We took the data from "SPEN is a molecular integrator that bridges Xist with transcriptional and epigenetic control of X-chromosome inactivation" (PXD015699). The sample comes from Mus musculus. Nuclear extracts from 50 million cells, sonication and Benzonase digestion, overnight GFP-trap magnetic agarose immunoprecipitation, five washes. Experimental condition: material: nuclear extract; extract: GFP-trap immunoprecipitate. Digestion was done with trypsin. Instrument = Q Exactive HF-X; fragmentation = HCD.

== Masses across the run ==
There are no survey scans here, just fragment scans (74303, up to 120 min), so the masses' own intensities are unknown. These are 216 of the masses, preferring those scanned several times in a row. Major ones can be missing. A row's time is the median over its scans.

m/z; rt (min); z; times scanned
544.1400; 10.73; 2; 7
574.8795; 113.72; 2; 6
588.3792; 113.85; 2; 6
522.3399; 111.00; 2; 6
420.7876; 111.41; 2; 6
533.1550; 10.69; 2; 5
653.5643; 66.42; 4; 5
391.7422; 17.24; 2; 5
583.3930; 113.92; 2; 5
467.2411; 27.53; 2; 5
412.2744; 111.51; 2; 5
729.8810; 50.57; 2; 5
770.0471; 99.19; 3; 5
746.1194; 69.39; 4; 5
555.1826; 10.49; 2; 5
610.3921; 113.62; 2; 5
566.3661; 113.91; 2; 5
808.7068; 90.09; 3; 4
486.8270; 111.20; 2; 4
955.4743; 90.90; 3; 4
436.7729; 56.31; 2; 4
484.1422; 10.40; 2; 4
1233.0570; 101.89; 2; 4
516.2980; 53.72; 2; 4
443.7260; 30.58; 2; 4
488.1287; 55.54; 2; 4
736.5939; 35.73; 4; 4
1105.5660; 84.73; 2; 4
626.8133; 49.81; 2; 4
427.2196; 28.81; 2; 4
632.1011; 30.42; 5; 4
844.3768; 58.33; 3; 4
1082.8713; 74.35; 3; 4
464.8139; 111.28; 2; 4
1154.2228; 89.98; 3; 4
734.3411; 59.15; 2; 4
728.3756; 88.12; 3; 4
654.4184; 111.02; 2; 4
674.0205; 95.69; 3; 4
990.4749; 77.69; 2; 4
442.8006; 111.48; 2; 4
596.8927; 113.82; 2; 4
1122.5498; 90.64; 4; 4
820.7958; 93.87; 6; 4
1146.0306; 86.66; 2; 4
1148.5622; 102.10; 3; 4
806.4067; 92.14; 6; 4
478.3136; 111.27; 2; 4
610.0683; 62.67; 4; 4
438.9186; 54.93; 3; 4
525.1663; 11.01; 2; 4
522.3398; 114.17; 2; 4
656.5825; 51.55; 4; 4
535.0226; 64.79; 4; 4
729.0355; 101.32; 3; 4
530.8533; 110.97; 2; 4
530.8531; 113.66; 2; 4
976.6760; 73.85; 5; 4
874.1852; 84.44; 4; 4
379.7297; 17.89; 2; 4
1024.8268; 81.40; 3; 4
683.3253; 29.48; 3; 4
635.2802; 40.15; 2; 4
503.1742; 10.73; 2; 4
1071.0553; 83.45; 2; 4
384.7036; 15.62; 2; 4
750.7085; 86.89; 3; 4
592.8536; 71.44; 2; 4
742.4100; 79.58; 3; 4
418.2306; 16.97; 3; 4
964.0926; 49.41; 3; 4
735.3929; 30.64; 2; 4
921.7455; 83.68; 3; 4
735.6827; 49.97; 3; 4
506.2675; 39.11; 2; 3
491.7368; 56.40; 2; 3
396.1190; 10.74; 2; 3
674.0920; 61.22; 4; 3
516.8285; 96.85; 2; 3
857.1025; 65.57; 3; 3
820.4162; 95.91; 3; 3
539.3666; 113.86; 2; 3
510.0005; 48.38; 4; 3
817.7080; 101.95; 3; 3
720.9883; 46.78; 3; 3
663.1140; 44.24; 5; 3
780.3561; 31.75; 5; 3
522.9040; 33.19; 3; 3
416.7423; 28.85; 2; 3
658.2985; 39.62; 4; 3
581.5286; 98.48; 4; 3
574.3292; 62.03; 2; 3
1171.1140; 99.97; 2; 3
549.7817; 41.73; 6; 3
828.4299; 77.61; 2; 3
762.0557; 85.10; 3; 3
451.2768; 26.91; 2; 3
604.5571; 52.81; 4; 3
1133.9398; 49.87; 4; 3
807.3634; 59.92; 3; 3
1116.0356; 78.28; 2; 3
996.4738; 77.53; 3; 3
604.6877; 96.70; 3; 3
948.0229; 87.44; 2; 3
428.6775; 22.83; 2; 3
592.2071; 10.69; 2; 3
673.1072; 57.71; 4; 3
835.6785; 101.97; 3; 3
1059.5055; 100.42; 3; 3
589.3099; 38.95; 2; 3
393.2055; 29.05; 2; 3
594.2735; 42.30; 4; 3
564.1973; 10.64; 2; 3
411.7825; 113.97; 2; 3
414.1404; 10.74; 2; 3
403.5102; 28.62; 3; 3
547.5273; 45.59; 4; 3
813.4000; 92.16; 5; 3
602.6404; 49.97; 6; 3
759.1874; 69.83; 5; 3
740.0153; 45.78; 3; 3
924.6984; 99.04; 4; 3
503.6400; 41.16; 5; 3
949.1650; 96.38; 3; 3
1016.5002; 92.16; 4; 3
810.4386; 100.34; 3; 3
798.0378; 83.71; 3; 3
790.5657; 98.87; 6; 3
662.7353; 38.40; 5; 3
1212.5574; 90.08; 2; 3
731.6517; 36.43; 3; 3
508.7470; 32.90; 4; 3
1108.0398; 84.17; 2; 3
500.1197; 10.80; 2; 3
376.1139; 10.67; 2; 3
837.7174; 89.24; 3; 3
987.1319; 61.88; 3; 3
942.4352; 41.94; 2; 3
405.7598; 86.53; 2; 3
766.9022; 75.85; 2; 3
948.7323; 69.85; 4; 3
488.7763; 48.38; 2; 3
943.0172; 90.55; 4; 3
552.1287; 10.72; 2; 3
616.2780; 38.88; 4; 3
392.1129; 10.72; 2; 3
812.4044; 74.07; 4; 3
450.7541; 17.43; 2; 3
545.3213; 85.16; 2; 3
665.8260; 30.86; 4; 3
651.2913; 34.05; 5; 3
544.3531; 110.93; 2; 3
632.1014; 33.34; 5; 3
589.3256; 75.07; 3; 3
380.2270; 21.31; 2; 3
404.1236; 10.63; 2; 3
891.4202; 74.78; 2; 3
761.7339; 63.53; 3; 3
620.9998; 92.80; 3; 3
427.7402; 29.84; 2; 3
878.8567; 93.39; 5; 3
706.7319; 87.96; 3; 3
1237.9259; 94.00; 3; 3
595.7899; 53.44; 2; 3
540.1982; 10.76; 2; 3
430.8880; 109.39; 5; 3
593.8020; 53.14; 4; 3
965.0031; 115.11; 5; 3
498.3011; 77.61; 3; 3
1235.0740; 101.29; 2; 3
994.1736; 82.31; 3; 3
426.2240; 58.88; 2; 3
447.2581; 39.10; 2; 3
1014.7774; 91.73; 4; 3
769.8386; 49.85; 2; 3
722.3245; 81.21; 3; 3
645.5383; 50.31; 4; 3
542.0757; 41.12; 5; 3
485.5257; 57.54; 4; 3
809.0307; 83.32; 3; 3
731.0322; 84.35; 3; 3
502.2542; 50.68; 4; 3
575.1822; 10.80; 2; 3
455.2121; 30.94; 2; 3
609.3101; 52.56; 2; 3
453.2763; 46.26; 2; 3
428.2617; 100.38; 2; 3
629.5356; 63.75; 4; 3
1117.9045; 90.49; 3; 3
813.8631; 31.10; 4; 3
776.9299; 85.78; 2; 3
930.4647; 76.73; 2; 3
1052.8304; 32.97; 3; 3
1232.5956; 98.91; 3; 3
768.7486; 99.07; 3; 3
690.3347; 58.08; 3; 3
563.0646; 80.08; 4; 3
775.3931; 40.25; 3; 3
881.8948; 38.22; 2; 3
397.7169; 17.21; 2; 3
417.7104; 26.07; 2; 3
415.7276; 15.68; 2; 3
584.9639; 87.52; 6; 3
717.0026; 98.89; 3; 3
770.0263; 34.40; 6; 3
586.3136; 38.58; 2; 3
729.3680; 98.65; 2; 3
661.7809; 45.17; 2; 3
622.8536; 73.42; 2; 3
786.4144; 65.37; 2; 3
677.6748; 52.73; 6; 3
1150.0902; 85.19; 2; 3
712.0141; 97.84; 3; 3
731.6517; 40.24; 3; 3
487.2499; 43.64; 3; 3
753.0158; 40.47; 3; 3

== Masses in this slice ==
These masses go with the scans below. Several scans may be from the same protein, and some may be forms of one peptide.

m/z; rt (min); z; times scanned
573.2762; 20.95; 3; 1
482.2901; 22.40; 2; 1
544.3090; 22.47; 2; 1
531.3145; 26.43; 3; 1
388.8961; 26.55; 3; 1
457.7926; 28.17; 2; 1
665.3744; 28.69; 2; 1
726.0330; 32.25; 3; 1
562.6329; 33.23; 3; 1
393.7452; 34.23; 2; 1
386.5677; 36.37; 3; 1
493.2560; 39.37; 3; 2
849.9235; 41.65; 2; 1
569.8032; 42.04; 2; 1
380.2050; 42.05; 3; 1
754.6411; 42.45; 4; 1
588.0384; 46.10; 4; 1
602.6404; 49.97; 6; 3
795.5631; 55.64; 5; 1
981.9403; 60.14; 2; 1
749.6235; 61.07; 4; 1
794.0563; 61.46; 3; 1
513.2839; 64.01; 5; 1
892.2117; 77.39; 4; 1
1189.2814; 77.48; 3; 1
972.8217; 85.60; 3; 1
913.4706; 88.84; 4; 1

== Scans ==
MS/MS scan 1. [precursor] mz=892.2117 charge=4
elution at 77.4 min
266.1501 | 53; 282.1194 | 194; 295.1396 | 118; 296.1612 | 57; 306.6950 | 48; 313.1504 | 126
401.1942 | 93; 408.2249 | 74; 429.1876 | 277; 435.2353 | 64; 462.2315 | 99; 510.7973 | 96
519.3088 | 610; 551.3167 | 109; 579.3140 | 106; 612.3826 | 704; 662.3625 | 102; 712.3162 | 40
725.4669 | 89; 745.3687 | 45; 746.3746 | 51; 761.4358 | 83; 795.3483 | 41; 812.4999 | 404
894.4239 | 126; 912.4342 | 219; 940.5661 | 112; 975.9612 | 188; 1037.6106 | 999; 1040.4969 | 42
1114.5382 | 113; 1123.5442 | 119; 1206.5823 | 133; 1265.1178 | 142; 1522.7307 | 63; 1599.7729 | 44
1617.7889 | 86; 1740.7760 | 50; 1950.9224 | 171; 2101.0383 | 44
Hits:
  SGHFPWTVPSQEYSHPLPPTPSVPQSLPGLAVR (confidence 90%)
From: E3 ubiquitin-protein ligase TRIM8 (Trim8, Q99PJ2)
Labelled peaks: 282.1194 b3; 295.1396 internal PSQ-H2O; 296.1612 internal PPT; 306.6950 y6 2+; 313.1504 internal PSQ; 401.1942 a4; 429.1876 b4; 435.2353 internal SHPL; 510.7973 y10-NH3 2+; 519.3088 y10 2+; 579.3140 internal PPTPSV; 612.3826 y6; 712.3162 b6; 725.4669 y7; 812.4999 y8; 894.4239 b8-H2O; 912.4342 b8; 940.5661 y9; 975.9612 b17 2+; 1037.6106 y10; 1114.5382 b20-H2O 2+; 1123.5442 b20 2+; 1265.1178 b23 2+; 1740.7760 b15; 1950.9224 b17

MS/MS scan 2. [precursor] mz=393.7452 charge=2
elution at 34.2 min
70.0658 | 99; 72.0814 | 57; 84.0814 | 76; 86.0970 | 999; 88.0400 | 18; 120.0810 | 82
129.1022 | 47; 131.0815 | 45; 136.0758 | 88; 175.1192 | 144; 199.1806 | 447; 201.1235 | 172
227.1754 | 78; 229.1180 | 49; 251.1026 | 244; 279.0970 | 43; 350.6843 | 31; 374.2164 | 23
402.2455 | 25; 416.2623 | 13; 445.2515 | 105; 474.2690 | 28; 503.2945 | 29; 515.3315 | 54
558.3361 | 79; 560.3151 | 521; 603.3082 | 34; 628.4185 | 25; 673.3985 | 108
Hits:
  LLGSLQR (confidence 98%)
From: E3 ubiquitin-protein ligase TRIM8 (Trim8, Q99PJ2)
Labelled peaks: 86.0970 L/I immonium; 175.1192 y1; 199.1806 a2; 201.1235 internal SL; 227.1754 b2; 416.2623 y3; 503.2945 y4; 560.3151 y5; 673.3985 y6

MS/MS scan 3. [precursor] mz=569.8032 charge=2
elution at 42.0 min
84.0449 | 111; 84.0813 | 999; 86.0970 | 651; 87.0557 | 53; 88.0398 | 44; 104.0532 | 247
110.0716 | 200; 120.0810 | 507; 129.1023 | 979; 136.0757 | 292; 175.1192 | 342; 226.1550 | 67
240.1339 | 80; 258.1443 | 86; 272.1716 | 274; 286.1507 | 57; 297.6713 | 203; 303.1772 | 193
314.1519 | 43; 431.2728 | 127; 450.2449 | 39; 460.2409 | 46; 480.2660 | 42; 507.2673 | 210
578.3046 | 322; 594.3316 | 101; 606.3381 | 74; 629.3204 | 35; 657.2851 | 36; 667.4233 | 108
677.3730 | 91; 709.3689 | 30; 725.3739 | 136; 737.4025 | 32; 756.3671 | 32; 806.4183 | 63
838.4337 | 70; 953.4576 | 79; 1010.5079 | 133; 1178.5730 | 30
Hits:
  KGFEAGGFLGR (confidence 99%)
From: BTB/POZ domain-containing protein KCTD3 (Kctd3, Q8BFX3)
Labelled peaks: 84.0449 E-H2O immonium; 84.0813 K-NH3 immonium; 86.0970 L/I immonium; 120.0810 F immonium; 175.1192 y1; 606.3381 y6; 677.3730 y7; 806.4183 y8; 1010.5079 y10

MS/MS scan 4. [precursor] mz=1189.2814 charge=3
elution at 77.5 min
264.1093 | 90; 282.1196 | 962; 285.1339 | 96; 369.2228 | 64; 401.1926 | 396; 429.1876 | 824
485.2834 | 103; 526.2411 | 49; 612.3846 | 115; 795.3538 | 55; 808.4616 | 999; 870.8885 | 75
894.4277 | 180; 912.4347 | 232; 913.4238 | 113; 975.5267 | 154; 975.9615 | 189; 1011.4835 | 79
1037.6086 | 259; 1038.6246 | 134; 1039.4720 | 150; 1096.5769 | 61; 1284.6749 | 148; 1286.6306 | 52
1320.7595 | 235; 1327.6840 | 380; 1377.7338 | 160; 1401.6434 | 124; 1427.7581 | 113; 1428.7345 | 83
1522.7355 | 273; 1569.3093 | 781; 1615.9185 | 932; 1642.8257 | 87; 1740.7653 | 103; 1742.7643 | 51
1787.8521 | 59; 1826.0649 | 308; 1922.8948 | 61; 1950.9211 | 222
Same neutral mass as scan 1, in a different charge state and at about the same time. The peaks in common include that scan's b3, b4, b8, b15, b17, b17 2+, y6 and y10.
Hits:
  SGHFPWTVPSQEYSHPLPPTPSVPQSLPGLAVR (confidence 90%)
From: E3 ubiquitin-protein ligase TRIM8 (Trim8, Q99PJ2)
Labelled peaks: 264.1093 b3-H2O; 282.1196 b3; 285.1339 internal HF; 401.1926 a4; 429.1876 b4; 526.2411 b5; 612.3846 y6; 795.3538 b7-H2O; 808.4616 y16 2+; 870.8885 b15 2+; 894.4277 b8-H2O; 912.4347 b8; 975.9615 b17 2+; 1037.6086 y10; 1320.7595 y13; 1427.7581 y27 2+; 1569.3093 y29 2+; 1615.9185 y16; 1740.7653 b15; 1826.0649 y18; 1950.9211 b17

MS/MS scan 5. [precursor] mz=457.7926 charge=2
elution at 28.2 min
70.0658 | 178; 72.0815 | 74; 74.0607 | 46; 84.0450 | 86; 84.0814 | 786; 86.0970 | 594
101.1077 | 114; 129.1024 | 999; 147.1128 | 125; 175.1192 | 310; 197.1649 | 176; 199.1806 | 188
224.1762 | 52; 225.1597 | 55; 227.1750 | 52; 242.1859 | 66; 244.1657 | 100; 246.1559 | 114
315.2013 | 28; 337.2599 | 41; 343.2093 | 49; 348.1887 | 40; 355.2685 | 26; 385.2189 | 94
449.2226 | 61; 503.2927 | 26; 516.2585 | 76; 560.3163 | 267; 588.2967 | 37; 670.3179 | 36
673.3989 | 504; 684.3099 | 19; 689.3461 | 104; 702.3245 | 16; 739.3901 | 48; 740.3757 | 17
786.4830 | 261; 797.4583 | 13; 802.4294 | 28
Against scan 2, this peptide measures about 128.09 Da heavier. Recurring here: scan 2's y1, y4, y5 and y6. Shifted by that mass: that scan's b2 to 355.2685 (b3 here).
Hits:
  KLLGSLQR (confidence 99%)
From: E3 ubiquitin-protein ligase TRIM8 (Trim8, Q99PJ2)
Labelled peaks: 84.0450 Q-NH3 immonium; 84.0814 K-NH3 immonium; 86.0970 L/I immonium; 101.1077 a1; 175.1192 y1; 224.1762 b2-H2O; 225.1597 b2-NH3; 242.1859 b2; 337.2599 b3-H2O; 355.2685 b3; 503.2927 y4; 560.3163 y5; 673.3989 y6; 786.4830 y7

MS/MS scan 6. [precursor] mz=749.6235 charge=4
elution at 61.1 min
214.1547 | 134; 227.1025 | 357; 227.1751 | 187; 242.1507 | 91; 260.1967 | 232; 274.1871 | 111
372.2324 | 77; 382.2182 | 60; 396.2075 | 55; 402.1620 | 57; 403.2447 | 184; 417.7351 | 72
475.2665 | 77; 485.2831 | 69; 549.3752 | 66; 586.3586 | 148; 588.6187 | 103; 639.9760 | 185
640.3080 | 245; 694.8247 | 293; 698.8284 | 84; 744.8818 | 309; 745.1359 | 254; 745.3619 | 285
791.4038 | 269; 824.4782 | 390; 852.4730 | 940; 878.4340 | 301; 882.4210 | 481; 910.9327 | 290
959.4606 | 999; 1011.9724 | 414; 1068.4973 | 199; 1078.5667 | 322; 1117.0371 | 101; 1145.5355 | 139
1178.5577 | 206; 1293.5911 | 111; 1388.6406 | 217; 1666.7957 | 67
Hits:
  FVRPPPSAPEPGPPYLDHYSPYLQDR (confidence 90%)
From: Roquin-1 (Rc3h1, Q4VGL6)
Labelled peaks: 214.1547 internal LQ-CO; 227.1025 internal PE; 242.1507 internal LQ; 382.2182 b7-H2O 2+; 396.2075 y6 2+; 403.2447 b3; 417.7351 b8-H2O 2+; 475.2665 b9 2+; 588.6187 y14 3+; 639.9760 y16 3+; 640.3080 y16 3+ iso1; 745.3619 precursor-NH3 4+; 791.4038 y6; 824.4782 a8; 852.4730 b8; 878.4340 y7; 882.4210 y14 2+; 910.9327 y15 2+; 959.4606 y16 2+; 1078.5667 b10; 1178.5577 y9; 1293.5911 y10; 1666.7957 y13

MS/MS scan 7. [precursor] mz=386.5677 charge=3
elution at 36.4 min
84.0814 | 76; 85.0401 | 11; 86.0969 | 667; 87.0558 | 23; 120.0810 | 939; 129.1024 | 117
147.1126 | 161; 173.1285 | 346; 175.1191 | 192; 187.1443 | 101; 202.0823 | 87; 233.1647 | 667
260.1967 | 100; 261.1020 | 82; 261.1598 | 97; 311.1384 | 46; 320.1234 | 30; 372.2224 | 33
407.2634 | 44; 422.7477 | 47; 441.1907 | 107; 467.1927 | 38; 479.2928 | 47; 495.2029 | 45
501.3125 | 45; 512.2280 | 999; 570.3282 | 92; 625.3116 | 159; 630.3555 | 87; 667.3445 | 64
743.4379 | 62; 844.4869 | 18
Hits:
  SLLTIEKTPR (confidence 99%)
From: Mediator of DNA damage checkpoint protein 1 (Mdc1, Q5PSV9)
Labelled peaks: 84.0814 K-NH3 immonium; 86.0969 L/I immonium; 173.1285 a2; 175.1191 y1; 372.2224 y6 2+; 422.7477 y7 2+; 479.2928 y8 2+; 501.3125 y4; 630.3555 y5; 743.4379 y6; 844.4869 y7

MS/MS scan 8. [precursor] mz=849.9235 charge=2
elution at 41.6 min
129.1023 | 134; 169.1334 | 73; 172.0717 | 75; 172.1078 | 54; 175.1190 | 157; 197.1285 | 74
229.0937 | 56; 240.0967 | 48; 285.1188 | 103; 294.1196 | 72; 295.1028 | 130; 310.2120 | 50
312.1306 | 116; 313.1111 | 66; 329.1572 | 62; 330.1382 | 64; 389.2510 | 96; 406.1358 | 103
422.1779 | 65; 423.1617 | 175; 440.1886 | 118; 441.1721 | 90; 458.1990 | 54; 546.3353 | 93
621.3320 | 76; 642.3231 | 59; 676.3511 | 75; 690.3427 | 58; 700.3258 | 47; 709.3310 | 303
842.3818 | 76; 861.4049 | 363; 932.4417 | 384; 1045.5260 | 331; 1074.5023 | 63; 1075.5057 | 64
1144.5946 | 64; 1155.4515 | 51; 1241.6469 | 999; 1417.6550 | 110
Hits:
  GNGTQPVLAGNGEDTIR (confidence 99%)
From: BTB/POZ domain-containing protein KCTD3 (Kctd3, Q8BFX3)
Labelled peaks: 169.1334 internal PV-CO; 172.0717 b2; 175.1190 y1; 197.1285 internal PV; 229.0937 b3; 310.2120 internal PVL; 312.1306 b4-H2O; 313.1111 b4-NH3; 330.1382 b4; 389.2510 y3; 440.1886 b5-H2O; 441.1721 b5-NH3; 458.1990 b5; 621.3320 y12 2+; 676.3511 y13-H2O 2+; 690.3427 y6; 861.4049 y8; 932.4417 y9; 1045.5260 y10; 1144.5946 y11; 1241.6469 y12

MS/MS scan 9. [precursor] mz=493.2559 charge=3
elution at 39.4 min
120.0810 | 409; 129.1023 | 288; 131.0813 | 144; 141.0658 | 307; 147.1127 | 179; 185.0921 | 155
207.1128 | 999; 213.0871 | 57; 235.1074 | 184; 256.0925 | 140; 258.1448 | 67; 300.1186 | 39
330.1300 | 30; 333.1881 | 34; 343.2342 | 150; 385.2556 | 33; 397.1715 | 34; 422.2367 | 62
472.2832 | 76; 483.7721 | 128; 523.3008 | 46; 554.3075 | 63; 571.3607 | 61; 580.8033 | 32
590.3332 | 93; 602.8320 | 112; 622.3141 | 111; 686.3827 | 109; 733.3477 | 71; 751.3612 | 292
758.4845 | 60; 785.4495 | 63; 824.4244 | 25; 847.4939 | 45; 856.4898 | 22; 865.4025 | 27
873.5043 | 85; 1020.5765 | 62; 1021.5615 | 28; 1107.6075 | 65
Hits:
  GTDPSFDSSLKPVK (confidence 99%)
From: Roquin-1 (Rc3h1, Q4VGL6)
Labelled peaks: 120.0810 F immonium; 129.1023 y1-H2O; 131.0813 a2; 141.0658 b2-H2O; 147.1127 y1; 256.0925 b3-H2O; 300.1186 internal DPS; 343.2342 y3; 554.3075 y10 2+; 602.8320 y11 2+; 758.4845 y7; 873.5043 y8; 1020.5765 y9; 1107.6075 y10

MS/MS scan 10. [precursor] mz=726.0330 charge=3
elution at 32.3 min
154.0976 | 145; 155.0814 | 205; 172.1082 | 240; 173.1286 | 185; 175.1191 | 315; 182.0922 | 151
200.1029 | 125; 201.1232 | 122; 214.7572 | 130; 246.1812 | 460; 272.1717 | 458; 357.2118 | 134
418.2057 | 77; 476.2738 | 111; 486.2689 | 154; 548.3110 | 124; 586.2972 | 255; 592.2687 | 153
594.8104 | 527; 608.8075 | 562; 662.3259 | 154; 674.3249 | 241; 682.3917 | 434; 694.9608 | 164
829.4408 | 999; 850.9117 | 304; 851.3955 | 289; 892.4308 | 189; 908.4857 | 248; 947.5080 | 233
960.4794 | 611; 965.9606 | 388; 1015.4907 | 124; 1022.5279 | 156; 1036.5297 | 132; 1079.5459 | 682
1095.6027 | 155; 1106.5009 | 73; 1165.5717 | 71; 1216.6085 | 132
Hits:
  SIERPVPENGHMGPAQTEVK (confidence 99%)
From: BTB/POZ domain-containing protein KCTD3 (Kctd3, Q8BFX3)
Labelled peaks: 155.0814 internal GP; 172.1082 internal AQ-CO; 173.1286 a2; 200.1029 internal AQ; 201.1232 b2; 246.1812 y2; 357.2118 y3-H2O; 476.2738 y4; 486.2689 b4; 608.8075 b11 2+; 674.3249 b12 2+; 682.3917 b6; 829.4408 y8; 850.9117 b16 2+; 892.4308 b17-H2O 2+; 908.4857 b8; 960.4794 y9; 965.9606 b18 2+; 1015.4907 b19 2+; 1022.5279 b9; 1079.5459 b10; 1216.6085 b11

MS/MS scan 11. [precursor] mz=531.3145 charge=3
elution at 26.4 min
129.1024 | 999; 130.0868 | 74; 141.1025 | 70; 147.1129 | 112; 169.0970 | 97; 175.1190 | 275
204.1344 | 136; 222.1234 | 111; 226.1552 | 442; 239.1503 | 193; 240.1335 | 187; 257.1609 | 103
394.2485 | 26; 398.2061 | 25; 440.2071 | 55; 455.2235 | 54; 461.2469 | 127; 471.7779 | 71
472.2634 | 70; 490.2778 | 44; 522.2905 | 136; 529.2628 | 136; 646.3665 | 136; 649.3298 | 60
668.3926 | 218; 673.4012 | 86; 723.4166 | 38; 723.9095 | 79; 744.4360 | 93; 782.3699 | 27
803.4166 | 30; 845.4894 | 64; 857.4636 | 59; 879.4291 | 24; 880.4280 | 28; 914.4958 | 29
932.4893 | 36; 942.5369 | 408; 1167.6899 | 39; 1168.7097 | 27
Hits:
  KQPAPKPTALVTQGR (confidence 99%)
From: Mediator of DNA damage checkpoint protein 1 (Mdc1, Q5PSV9)
Labelled peaks: 169.0970 b3-NH3 2+; 175.1190 y1; 222.1234 y4-H2O 2+; 226.1552 internal PK; 239.1503 b2-H2O; 240.1335 b2-NH3; 257.1609 b2; 394.2485 internal PAPK; 461.2469 y4; 471.7779 y9 2+; 668.3926 y13 2+; 673.4012 y6; 723.4166 y14-H2O 2+; 723.9095 y14-NH3 2+; 744.4360 y7; 845.4894 y8; 942.5369 y9; 1167.6899 y11

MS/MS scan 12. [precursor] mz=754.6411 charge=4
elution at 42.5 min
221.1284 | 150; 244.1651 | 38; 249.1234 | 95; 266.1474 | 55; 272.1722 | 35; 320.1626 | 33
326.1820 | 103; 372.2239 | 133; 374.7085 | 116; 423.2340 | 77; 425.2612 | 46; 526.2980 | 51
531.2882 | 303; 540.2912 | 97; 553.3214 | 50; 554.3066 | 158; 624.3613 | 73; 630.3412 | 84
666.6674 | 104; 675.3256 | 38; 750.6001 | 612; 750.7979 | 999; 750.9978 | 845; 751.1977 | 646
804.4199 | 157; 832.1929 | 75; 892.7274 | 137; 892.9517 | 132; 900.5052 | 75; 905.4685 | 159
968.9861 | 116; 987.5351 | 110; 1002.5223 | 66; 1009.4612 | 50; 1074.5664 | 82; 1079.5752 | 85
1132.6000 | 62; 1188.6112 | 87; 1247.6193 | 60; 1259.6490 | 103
Hits:
  NRPSVPPPPHPPGTHTVDGGLTSSVPTASR (confidence 90%)
From: Rho GTPase-activating protein 17 (Arhgap17, Q3UIA2)
Labelled peaks: 266.1474 y5 2+; 326.1820 b6 2+; 374.7085 b7 2+; 423.2340 b8 2+; 531.2882 y5; 540.2912 b10 2+; 554.3066 b5; 666.6674 b20 3+; 804.4199 y8; 905.4685 y9; 968.9861 y20 2+; 1079.5752 b10; 1132.6000 y12; 1247.6193 y13

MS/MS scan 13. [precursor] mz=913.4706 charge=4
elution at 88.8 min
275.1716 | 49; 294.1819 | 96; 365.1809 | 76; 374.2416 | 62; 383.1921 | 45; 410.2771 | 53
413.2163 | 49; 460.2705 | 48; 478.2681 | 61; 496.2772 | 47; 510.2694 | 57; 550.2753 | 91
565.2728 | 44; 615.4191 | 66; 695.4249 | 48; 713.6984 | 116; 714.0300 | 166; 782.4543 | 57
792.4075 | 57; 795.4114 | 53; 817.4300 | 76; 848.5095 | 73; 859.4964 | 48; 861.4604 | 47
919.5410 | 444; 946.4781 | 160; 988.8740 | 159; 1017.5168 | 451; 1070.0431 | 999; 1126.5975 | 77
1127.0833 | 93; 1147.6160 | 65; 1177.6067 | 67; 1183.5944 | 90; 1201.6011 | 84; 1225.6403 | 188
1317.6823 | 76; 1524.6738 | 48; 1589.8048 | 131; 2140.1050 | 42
Hits:
  KVIS[Phospho]PPPFAPSPTLPPAFHPEEFLDEDLKVAGK (confidence 85%)
From: Roquin-1 (Rc3h1, Q4VGL6)
Labelled peaks: 275.1716 y3; 374.2416 y4; 383.1921 internal PSPT; 410.2771 b4-H3PO4; 413.2163 internal PPFA; 460.2705 b9-H3PO4 2+; 496.2772 internal PSPTL; 510.2694 internal PPPFA; 550.2753 internal PPAFH; 615.4191 y6; 713.6984 y19 3+; 714.0300 y19 3+ iso1; 795.4114 y14 2+; 817.4300 y22 3+; 848.5095 b8-H3PO4; 859.4964 y8; 919.5410 b9-H3PO4; 946.4781 b8; 1017.5168 b9; 1070.0431 y19 2+; 1126.5975 y20 2+; 1183.5944 b11-H2O; 1201.6011 b11; 1225.6403 y22 2+; 1317.6823 y24 2+; 1589.8048 y14

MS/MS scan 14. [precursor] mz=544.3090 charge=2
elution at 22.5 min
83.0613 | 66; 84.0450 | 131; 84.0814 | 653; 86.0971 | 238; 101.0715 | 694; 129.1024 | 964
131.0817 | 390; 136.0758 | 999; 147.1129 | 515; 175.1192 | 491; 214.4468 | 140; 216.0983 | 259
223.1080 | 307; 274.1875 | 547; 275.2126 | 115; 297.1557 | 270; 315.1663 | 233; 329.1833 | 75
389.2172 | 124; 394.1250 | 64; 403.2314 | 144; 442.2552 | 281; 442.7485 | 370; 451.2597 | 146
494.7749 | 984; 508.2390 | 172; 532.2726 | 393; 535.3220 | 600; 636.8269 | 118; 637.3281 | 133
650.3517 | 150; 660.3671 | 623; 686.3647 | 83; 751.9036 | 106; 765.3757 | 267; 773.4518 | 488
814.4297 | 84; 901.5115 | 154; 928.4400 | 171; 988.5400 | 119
Hits:
  VSQLKEEVR (confidence 99%)
From: E3 ubiquitin-protein ligase TRIM8 (Trim8, Q99PJ2)
Labelled peaks: 84.0450 E-H2O immonium; 84.0814 K-NH3 immonium; 86.0971 L/I immonium; 101.0715 Q immonium; 175.1192 y1; 216.0983 internal SQ; 274.1875 y2; 297.1557 b3-H2O; 315.1663 b3; 329.1833 internal SQL; 403.2314 y3; 442.2552 y7-H2O 2+; 442.7485 y7-NH3 2+; 451.2597 y7 2+; 494.7749 y8 2+; 532.2726 y4; 660.3671 y5; 773.4518 y6; 814.4297 b7; 901.5115 y7; 988.5400 y8

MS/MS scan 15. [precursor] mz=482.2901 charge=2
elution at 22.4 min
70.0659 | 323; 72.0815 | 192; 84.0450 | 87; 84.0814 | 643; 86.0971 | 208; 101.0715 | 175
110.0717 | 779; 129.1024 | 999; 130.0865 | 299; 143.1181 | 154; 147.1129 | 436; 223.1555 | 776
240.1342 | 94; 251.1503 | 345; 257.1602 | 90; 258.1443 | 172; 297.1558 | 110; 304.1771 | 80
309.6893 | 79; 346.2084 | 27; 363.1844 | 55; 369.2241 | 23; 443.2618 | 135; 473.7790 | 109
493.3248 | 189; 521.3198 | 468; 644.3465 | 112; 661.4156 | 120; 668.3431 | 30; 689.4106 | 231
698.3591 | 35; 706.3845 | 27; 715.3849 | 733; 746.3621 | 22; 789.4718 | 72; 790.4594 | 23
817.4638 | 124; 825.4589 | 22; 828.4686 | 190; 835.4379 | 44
Hits:
  RGPPLPAQK (confidence 99%)
From: E3 ubiquitin-protein ligase TRIM8 (Trim8, Q99PJ2)
Labelled peaks: 70.0659 P immonium; 84.0450 Q-NH3 immonium; 84.0814 K-NH3 immonium; 86.0971 L/I immonium; 101.0715 Q immonium; 129.1024 y1-H2O; 130.0865 y1-NH3; 147.1129 y1; 257.1602 y2-H2O; 258.1443 y2-NH3; 297.1558 internal PAQ; 309.6893 b6 2+; 346.2084 y3; 443.2618 y4; 473.7790 precursor-NH3 2+; 493.3248 a5; 521.3198 b5; 661.4156 a7; 689.4106 b7; 789.4718 a8; 817.4638 b8

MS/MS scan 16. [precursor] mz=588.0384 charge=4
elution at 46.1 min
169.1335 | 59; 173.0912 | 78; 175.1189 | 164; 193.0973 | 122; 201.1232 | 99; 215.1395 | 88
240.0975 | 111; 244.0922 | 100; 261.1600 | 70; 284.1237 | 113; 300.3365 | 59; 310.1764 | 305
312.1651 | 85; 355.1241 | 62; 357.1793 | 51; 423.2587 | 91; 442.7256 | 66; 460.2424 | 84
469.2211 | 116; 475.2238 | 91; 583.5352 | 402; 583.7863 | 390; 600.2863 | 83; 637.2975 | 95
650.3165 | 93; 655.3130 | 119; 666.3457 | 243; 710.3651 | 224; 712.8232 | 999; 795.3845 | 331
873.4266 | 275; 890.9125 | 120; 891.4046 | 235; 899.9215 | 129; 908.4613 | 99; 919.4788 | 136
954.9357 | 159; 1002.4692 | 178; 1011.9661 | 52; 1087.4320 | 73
Hits:
  QQERLEEREQDIEDQLYK (confidence 90%)
From: E3 ubiquitin-protein ligase TRIM8 (Trim8, Q99PJ2)
Labelled peaks: 240.0975 b2-NH3; 244.0922 internal QD; 310.1764 y2; 357.1793 b8 3+; 423.2587 y3; 583.5352 precursor-H2O 4+; 583.7863 precursor-NH3 4+; 600.2863 b14 3+; 655.3130 b10-NH3 2+; 666.3457 y5; 712.8232 b11-NH3 2+; 795.3845 y6; 890.9125 b14-H2O 2+; 891.4046 b14-NH3 2+; 899.9215 b14 2+; 908.4613 y7; 954.9357 b15-H2O 2+; 1011.9661 b16-NH3 2+

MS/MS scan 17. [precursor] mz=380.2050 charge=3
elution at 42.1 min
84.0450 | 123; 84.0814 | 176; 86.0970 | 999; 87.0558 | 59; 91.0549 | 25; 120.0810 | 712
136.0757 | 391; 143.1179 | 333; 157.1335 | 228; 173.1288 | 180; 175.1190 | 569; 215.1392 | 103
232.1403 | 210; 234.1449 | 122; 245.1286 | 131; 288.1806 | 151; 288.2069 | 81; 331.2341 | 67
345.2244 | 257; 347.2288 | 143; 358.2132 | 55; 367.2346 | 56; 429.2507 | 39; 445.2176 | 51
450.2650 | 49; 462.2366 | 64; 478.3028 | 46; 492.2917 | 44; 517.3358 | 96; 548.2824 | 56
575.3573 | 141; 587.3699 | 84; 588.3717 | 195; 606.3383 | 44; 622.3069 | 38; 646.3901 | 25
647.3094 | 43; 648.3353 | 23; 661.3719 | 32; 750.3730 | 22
Hits:
  KGFEAGGFLGR (confidence 99%)
From: BTB/POZ domain-containing protein KCTD3 (Kctd3, Q8BFX3)
Labelled peaks: 84.0450 E-H2O immonium; 84.0814 K-NH3 immonium; 86.0970 L/I immonium; 120.0810 F immonium; 175.1190 y1; 232.1403 y2; 345.2244 y3; 462.2366 b4; 492.2917 y4; 606.3383 y6; 647.3094 b7

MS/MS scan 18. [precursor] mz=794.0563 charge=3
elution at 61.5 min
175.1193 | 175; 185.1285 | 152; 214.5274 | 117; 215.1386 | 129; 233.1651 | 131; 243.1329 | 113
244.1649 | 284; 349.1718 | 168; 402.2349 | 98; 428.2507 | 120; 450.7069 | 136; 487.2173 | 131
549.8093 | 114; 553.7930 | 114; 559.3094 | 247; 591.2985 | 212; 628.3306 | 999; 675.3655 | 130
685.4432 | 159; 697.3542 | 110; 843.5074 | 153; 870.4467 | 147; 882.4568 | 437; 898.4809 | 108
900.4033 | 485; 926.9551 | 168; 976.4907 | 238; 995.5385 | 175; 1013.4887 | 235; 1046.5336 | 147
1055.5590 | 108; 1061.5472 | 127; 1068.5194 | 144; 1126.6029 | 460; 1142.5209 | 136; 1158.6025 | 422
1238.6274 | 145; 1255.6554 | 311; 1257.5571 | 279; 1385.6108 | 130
Hits:
  LEEREQDIEDQLYKLESDK (confidence 99%)
From: E3 ubiquitin-protein ligase TRIM8 (Trim8, Q99PJ2)
Labelled peaks: 215.1386 a2; 243.1329 b2; 349.1718 y3; 450.7069 b7 2+; 553.7930 y9-NH3 2+; 591.2985 y5; 882.4568 y7; 900.4033 b7; 995.5385 y8; 1013.4887 b8; 1142.5209 b9; 1238.6274 y10; 1257.5571 b10; 1385.6108 b11
Probable co-eluting peptide: FLEHKGPVFAPPYEPLPESVK, 3+, precursor 794.42. Ions: 559.3094 y5; 898.4809 y8; 1055.5590 b9; 1061.5472 y9; 1126.6029 b10; 1158.6025 y10; 1255.6554 y11

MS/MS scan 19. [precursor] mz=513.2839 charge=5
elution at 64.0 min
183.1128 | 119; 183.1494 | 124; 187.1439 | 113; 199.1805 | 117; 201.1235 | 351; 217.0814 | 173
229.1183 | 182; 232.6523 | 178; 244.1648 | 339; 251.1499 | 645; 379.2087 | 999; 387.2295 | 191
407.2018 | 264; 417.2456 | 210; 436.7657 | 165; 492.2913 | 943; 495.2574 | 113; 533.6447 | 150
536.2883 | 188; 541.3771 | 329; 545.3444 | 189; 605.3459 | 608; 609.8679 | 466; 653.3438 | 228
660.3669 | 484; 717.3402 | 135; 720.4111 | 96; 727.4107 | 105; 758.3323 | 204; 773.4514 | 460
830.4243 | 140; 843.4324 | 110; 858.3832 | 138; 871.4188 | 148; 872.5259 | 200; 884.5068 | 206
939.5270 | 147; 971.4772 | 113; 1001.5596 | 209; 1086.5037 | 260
Hits:
  LHQLLDEDLRQTVEVLDKAQAK (confidence 99%)
From: E3 ubiquitin-protein ligase TRIM8 (Trim8, Q99PJ2)
Labelled peaks: 201.1235 y2-NH3; 229.1183 internal LD; 251.1499 b2; 379.2087 b3; 387.2295 y7 2+; 417.2456 y4; 436.7657 y8 2+; 492.2913 b4; 533.6447 y14 3+; 545.3444 y5; 653.3438 y17 3+; 660.3669 y6; 720.4111 b6; 773.4514 y7; 872.5259 y8; 1001.5596 y9

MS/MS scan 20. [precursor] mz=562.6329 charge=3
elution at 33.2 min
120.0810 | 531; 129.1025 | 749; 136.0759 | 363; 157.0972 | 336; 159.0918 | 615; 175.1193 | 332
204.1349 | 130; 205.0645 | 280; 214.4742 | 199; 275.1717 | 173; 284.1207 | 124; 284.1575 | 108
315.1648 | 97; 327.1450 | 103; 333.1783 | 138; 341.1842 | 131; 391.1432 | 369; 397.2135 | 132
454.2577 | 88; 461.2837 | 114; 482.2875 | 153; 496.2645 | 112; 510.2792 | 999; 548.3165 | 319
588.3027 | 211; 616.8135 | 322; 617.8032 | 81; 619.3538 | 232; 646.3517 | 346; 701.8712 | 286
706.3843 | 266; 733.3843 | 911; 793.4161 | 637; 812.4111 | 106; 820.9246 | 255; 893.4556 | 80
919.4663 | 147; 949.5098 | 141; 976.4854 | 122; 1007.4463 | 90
Hits:
  SPVGLGPEGVSSASSARK (confidence 99%)
From: Cyclin-T2 (Ccnt2, Q7TQK0)
Labelled peaks: 129.1025 y1-H2O; 157.0972 a2; 284.1575 b3; 341.1842 b4; 397.2135 y8 2+; 454.2577 b5; 461.2837 y4; 548.3165 y5; 588.3027 y12 2+; 616.8135 y13 2+; 619.3538 y6; 701.8712 y15 2+; 706.3843 y7; 793.4161 y8; 893.4556 b10; 949.5098 y10

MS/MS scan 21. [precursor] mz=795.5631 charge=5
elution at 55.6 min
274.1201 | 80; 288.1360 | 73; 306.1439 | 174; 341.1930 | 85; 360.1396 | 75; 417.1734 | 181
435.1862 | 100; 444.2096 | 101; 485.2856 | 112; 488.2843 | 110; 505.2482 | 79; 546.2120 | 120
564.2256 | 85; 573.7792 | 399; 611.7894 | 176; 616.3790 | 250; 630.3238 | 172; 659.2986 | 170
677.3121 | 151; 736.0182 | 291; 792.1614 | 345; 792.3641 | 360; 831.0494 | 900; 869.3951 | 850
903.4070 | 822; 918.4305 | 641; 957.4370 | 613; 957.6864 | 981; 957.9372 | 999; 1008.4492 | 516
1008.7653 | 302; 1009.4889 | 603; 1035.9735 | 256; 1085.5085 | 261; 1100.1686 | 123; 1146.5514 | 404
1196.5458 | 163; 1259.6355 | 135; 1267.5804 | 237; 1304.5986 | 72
Hits: no peptide assigned

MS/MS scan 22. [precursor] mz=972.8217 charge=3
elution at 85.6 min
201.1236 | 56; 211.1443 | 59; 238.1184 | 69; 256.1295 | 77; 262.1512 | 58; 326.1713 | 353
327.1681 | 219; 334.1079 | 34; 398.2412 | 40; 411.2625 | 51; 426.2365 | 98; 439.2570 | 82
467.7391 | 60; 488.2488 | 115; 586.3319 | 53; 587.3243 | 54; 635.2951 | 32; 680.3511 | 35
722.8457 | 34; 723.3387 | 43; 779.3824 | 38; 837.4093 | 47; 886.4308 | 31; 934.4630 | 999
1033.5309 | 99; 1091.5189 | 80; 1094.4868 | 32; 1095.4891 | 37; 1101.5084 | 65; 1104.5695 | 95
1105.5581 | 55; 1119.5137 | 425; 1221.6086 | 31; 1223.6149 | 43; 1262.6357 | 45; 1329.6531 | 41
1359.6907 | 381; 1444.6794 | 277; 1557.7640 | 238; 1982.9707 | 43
Hits:
  EEMFRESPIPIDIPSAAVPSYVPESR (confidence 90%)
From: Roquin-1 (Rc3h1, Q4VGL6)
Labelled peaks: 211.1443 internal PI; 238.1184 internal PSA-H2O; 256.1295 internal PSA; 262.1512 y2; 326.1713 internal PID; 327.1681 internal PSAA; 426.2365 internal PSAAV; 439.2570 internal IPID; 467.7391 y8 2+; 488.2488 y4; 680.3511 y13 2+; 722.8457 b12 2+; 779.3824 b13 2+; 837.4093 y7; 934.4630 y8; 1033.5309 y9; 1091.5189 a9; 1101.5084 b9-H2O; 1104.5695 y10; 1119.5137 b9; 1262.6357 y12; 1329.6531 b11; 1359.6907 y13; 1444.6794 b12; 1557.7640 b13; 1982.9707 b18

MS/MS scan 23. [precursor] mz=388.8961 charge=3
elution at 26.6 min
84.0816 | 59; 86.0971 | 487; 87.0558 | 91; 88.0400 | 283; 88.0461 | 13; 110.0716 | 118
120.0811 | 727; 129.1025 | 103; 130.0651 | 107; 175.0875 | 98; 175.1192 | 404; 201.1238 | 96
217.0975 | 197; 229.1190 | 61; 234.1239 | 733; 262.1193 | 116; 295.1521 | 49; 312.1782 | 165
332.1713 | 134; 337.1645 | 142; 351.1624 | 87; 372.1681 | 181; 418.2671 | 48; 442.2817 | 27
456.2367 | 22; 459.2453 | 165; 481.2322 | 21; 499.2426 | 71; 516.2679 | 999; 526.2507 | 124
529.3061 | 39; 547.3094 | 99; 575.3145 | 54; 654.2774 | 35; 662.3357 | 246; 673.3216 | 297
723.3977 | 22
Hits: unknown

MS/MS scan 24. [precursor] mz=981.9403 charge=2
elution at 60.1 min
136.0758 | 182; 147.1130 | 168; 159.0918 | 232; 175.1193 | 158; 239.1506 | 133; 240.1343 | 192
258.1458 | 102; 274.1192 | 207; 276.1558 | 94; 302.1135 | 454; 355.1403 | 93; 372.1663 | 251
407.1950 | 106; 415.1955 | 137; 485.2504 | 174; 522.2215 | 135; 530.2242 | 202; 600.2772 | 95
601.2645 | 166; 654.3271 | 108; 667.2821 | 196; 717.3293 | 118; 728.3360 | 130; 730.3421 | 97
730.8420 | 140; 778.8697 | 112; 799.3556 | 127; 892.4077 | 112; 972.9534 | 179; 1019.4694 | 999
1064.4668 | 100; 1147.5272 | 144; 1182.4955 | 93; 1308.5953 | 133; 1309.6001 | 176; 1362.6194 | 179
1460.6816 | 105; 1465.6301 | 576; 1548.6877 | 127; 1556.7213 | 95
Hits:
  DWLDASQQPGHQDFYR (confidence 99%)
From: E3 ubiquitin-protein ligase TRIM8 (Trim8, Q99PJ2)
Labelled peaks: 136.0758 Y immonium; 159.0918 W immonium; 175.1193 y1; 274.1192 a2; 302.1135 b2; 415.1955 b3; 485.2504 y3; 530.2242 b4; 600.2772 y4; 601.2645 b5; 717.3293 y12 2+; 728.3360 y5; 1019.4694 y8; 1147.5272 y9; 1362.6194 y11; 1548.6877 y13

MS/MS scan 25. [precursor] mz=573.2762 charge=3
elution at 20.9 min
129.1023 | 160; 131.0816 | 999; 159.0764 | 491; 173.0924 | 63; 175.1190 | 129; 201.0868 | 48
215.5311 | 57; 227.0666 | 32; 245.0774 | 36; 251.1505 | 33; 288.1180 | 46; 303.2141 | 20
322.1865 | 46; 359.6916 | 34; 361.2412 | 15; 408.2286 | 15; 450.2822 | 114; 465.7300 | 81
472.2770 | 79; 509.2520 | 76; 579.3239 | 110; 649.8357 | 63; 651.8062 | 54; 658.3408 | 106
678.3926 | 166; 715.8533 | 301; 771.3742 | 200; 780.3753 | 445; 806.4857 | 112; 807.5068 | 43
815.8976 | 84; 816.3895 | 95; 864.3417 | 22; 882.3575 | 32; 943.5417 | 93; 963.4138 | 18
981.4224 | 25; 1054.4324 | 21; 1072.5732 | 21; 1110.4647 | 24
Hits:
  SAEDENEHKVEFRK (confidence 99%)
From: BTB/POZ domain-containing protein KCTD3 (Kctd3, Q8BFX3)
Labelled peaks: 129.1023 y1-H2O; 131.0816 a2; 159.0764 b2; 173.0924 internal AE-CO; 201.0868 internal AE; 227.0666 internal ED-H2O; 245.0774 internal ED; 288.1180 b3; 303.2141 y2; 450.2822 y3; 472.2770 y7 2+; 579.3239 y4; 658.3408 y10 2+; 678.3926 y5; 715.8533 y11 2+; 771.3742 y12-H2O 2+; 780.3753 y12 2+; 806.4857 y6; 815.8976 y13 2+; 943.5417 y7

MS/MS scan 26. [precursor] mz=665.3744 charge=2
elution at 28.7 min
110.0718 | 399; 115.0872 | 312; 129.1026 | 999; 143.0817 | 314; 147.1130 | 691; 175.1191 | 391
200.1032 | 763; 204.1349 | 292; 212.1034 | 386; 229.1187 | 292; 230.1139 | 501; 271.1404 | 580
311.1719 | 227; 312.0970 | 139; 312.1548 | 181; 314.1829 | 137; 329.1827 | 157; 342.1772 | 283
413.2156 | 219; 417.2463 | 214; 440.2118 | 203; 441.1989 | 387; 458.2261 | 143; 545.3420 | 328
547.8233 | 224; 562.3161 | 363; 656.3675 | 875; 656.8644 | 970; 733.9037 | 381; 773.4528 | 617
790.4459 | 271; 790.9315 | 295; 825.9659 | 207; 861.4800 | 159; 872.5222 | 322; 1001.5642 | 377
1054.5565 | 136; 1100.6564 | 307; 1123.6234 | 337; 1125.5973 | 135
Against scan 19, this peptide measures about 1232.65 Da lighter. The peaks in common include scan 19's y4, y5, y7, y8 and y9.
Hits:
  QTVEVLDKAQAK (confidence 99%)
From: E3 ubiquitin-protein ligase TRIM8 (Trim8, Q99PJ2)
Labelled peaks: 129.1026 y1-H2O; 147.1130 y1; 200.1032 internal AQ; 212.1034 b2-H2O; 229.1187 internal VE; 230.1139 b2; 271.1404 internal AQA; 311.1719 b3-H2O; 312.1548 b3-NH3; 329.1827 b3; 417.2463 y4; 440.2118 b4-H2O; 441.1989 b4-NH3; 458.2261 b4; 545.3420 y5; 656.3675 precursor-H2O 2+; 656.8644 precursor-NH3 2+; 773.4528 y7; 872.5222 y8; 1001.5642 y9

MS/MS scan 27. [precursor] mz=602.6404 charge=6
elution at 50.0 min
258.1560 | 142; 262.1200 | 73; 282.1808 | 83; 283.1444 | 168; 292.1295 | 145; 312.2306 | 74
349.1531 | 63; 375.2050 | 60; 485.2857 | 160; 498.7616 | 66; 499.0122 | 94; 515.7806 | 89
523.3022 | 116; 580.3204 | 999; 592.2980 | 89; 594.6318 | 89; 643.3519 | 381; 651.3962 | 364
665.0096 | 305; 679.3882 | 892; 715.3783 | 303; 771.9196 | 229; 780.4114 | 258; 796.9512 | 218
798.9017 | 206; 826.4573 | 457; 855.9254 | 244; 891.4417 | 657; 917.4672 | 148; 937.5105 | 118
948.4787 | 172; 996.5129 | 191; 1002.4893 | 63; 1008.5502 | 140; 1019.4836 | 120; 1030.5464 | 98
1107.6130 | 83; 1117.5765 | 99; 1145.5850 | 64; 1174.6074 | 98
Hits: not identified

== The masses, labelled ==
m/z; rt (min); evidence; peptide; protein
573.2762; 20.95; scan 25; SAEDENEHKVEFRK; Kctd3
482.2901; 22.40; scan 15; RGPPLPAQK; Trim8
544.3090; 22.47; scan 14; VSQLKEEVR; Trim8
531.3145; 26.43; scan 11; KQPAPKPTALVTQGR; Mdc1
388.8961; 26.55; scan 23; unknown; -
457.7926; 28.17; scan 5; KLLGSLQR; Trim8
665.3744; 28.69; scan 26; QTVEVLDKAQAK; Trim8
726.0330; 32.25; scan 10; SIERPVPENGHMGPAQTEVK; Kctd3
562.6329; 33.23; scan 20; SPVGLGPEGVSSASSARK; Ccnt2
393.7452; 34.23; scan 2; LLGSLQR; Trim8
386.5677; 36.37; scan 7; SLLTIEKTPR; Mdc1
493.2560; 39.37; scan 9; GTDPSFDSSLKPVK; Rc3h1
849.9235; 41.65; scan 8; GNGTQPVLAGNGEDTIR; Kctd3
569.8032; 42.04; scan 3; KGFEAGGFLGR; Kctd3
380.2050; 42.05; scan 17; KGFEAGGFLGR; Kctd3
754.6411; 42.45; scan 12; NRPSVPPPPHPPGTHTVDGGLTSSVPTASR; Arhgap17
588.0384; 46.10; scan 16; QQERLEEREQDIEDQLYK; Trim8
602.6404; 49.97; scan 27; unknown; -
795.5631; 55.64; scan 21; unknown; -
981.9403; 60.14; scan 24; DWLDASQQPGHQDFYR; Trim8
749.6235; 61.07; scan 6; FVRPPPSAPEPGPPYLDHYSPYLQDR; Rc3h1
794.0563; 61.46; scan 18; LEEREQDIEDQLYKLESDK; Trim8
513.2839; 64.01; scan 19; LHQLLDEDLRQTVEVLDKAQAK; Trim8
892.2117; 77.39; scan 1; SGHFPWTVPSQEYSHPLPPTPSVPQSLPGLAVR; Trim8
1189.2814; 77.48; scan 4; SGHFPWTVPSQEYSHPLPPTPSVPQSLPGLAVR; Trim8
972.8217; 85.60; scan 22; EEMFRESPIPIDIPSAAVPSYVPESR; Rc3h1
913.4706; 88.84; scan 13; KVIS[Phospho]PPPFAPSPTLPPAFHPEEFLDEDLKVAGK; Rc3h1

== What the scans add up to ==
- Scans 1, 2, 4, 5, 14, 15, 16, 18, 19, 24 and 26: 10 peptides of E3 ubiquitin-protein ligase TRIM8 (Trim8, Q99PJ2). These scans cover residues 97-105, 196-218, 225-233, 239-260, 281-288 and 490-538 of its 551 residues.
- Scans 3, 8, 10, 17 and 25: 4 peptides of BTB/POZ domain-containing protein KCTD3 (Kctd3, Q8BFX3). These scans cover residues 162-178, 680-699 and 743-767 of its 815 residues.
- Scans 6, 9, 13 and 22: 4 peptides of Roquin-1 (Rc3h1, Q4VGL6). These scans cover residues 511-524, 623-648, 683-708 and 767-799 of its 1130 residues.
- Scans 7 and 11: 2 peptides of Mediator of DNA damage checkpoint protein 1 (Mdc1, Q5PSV9). These scans cover residues 143-152 and 1308-1322 of its 1707 residues.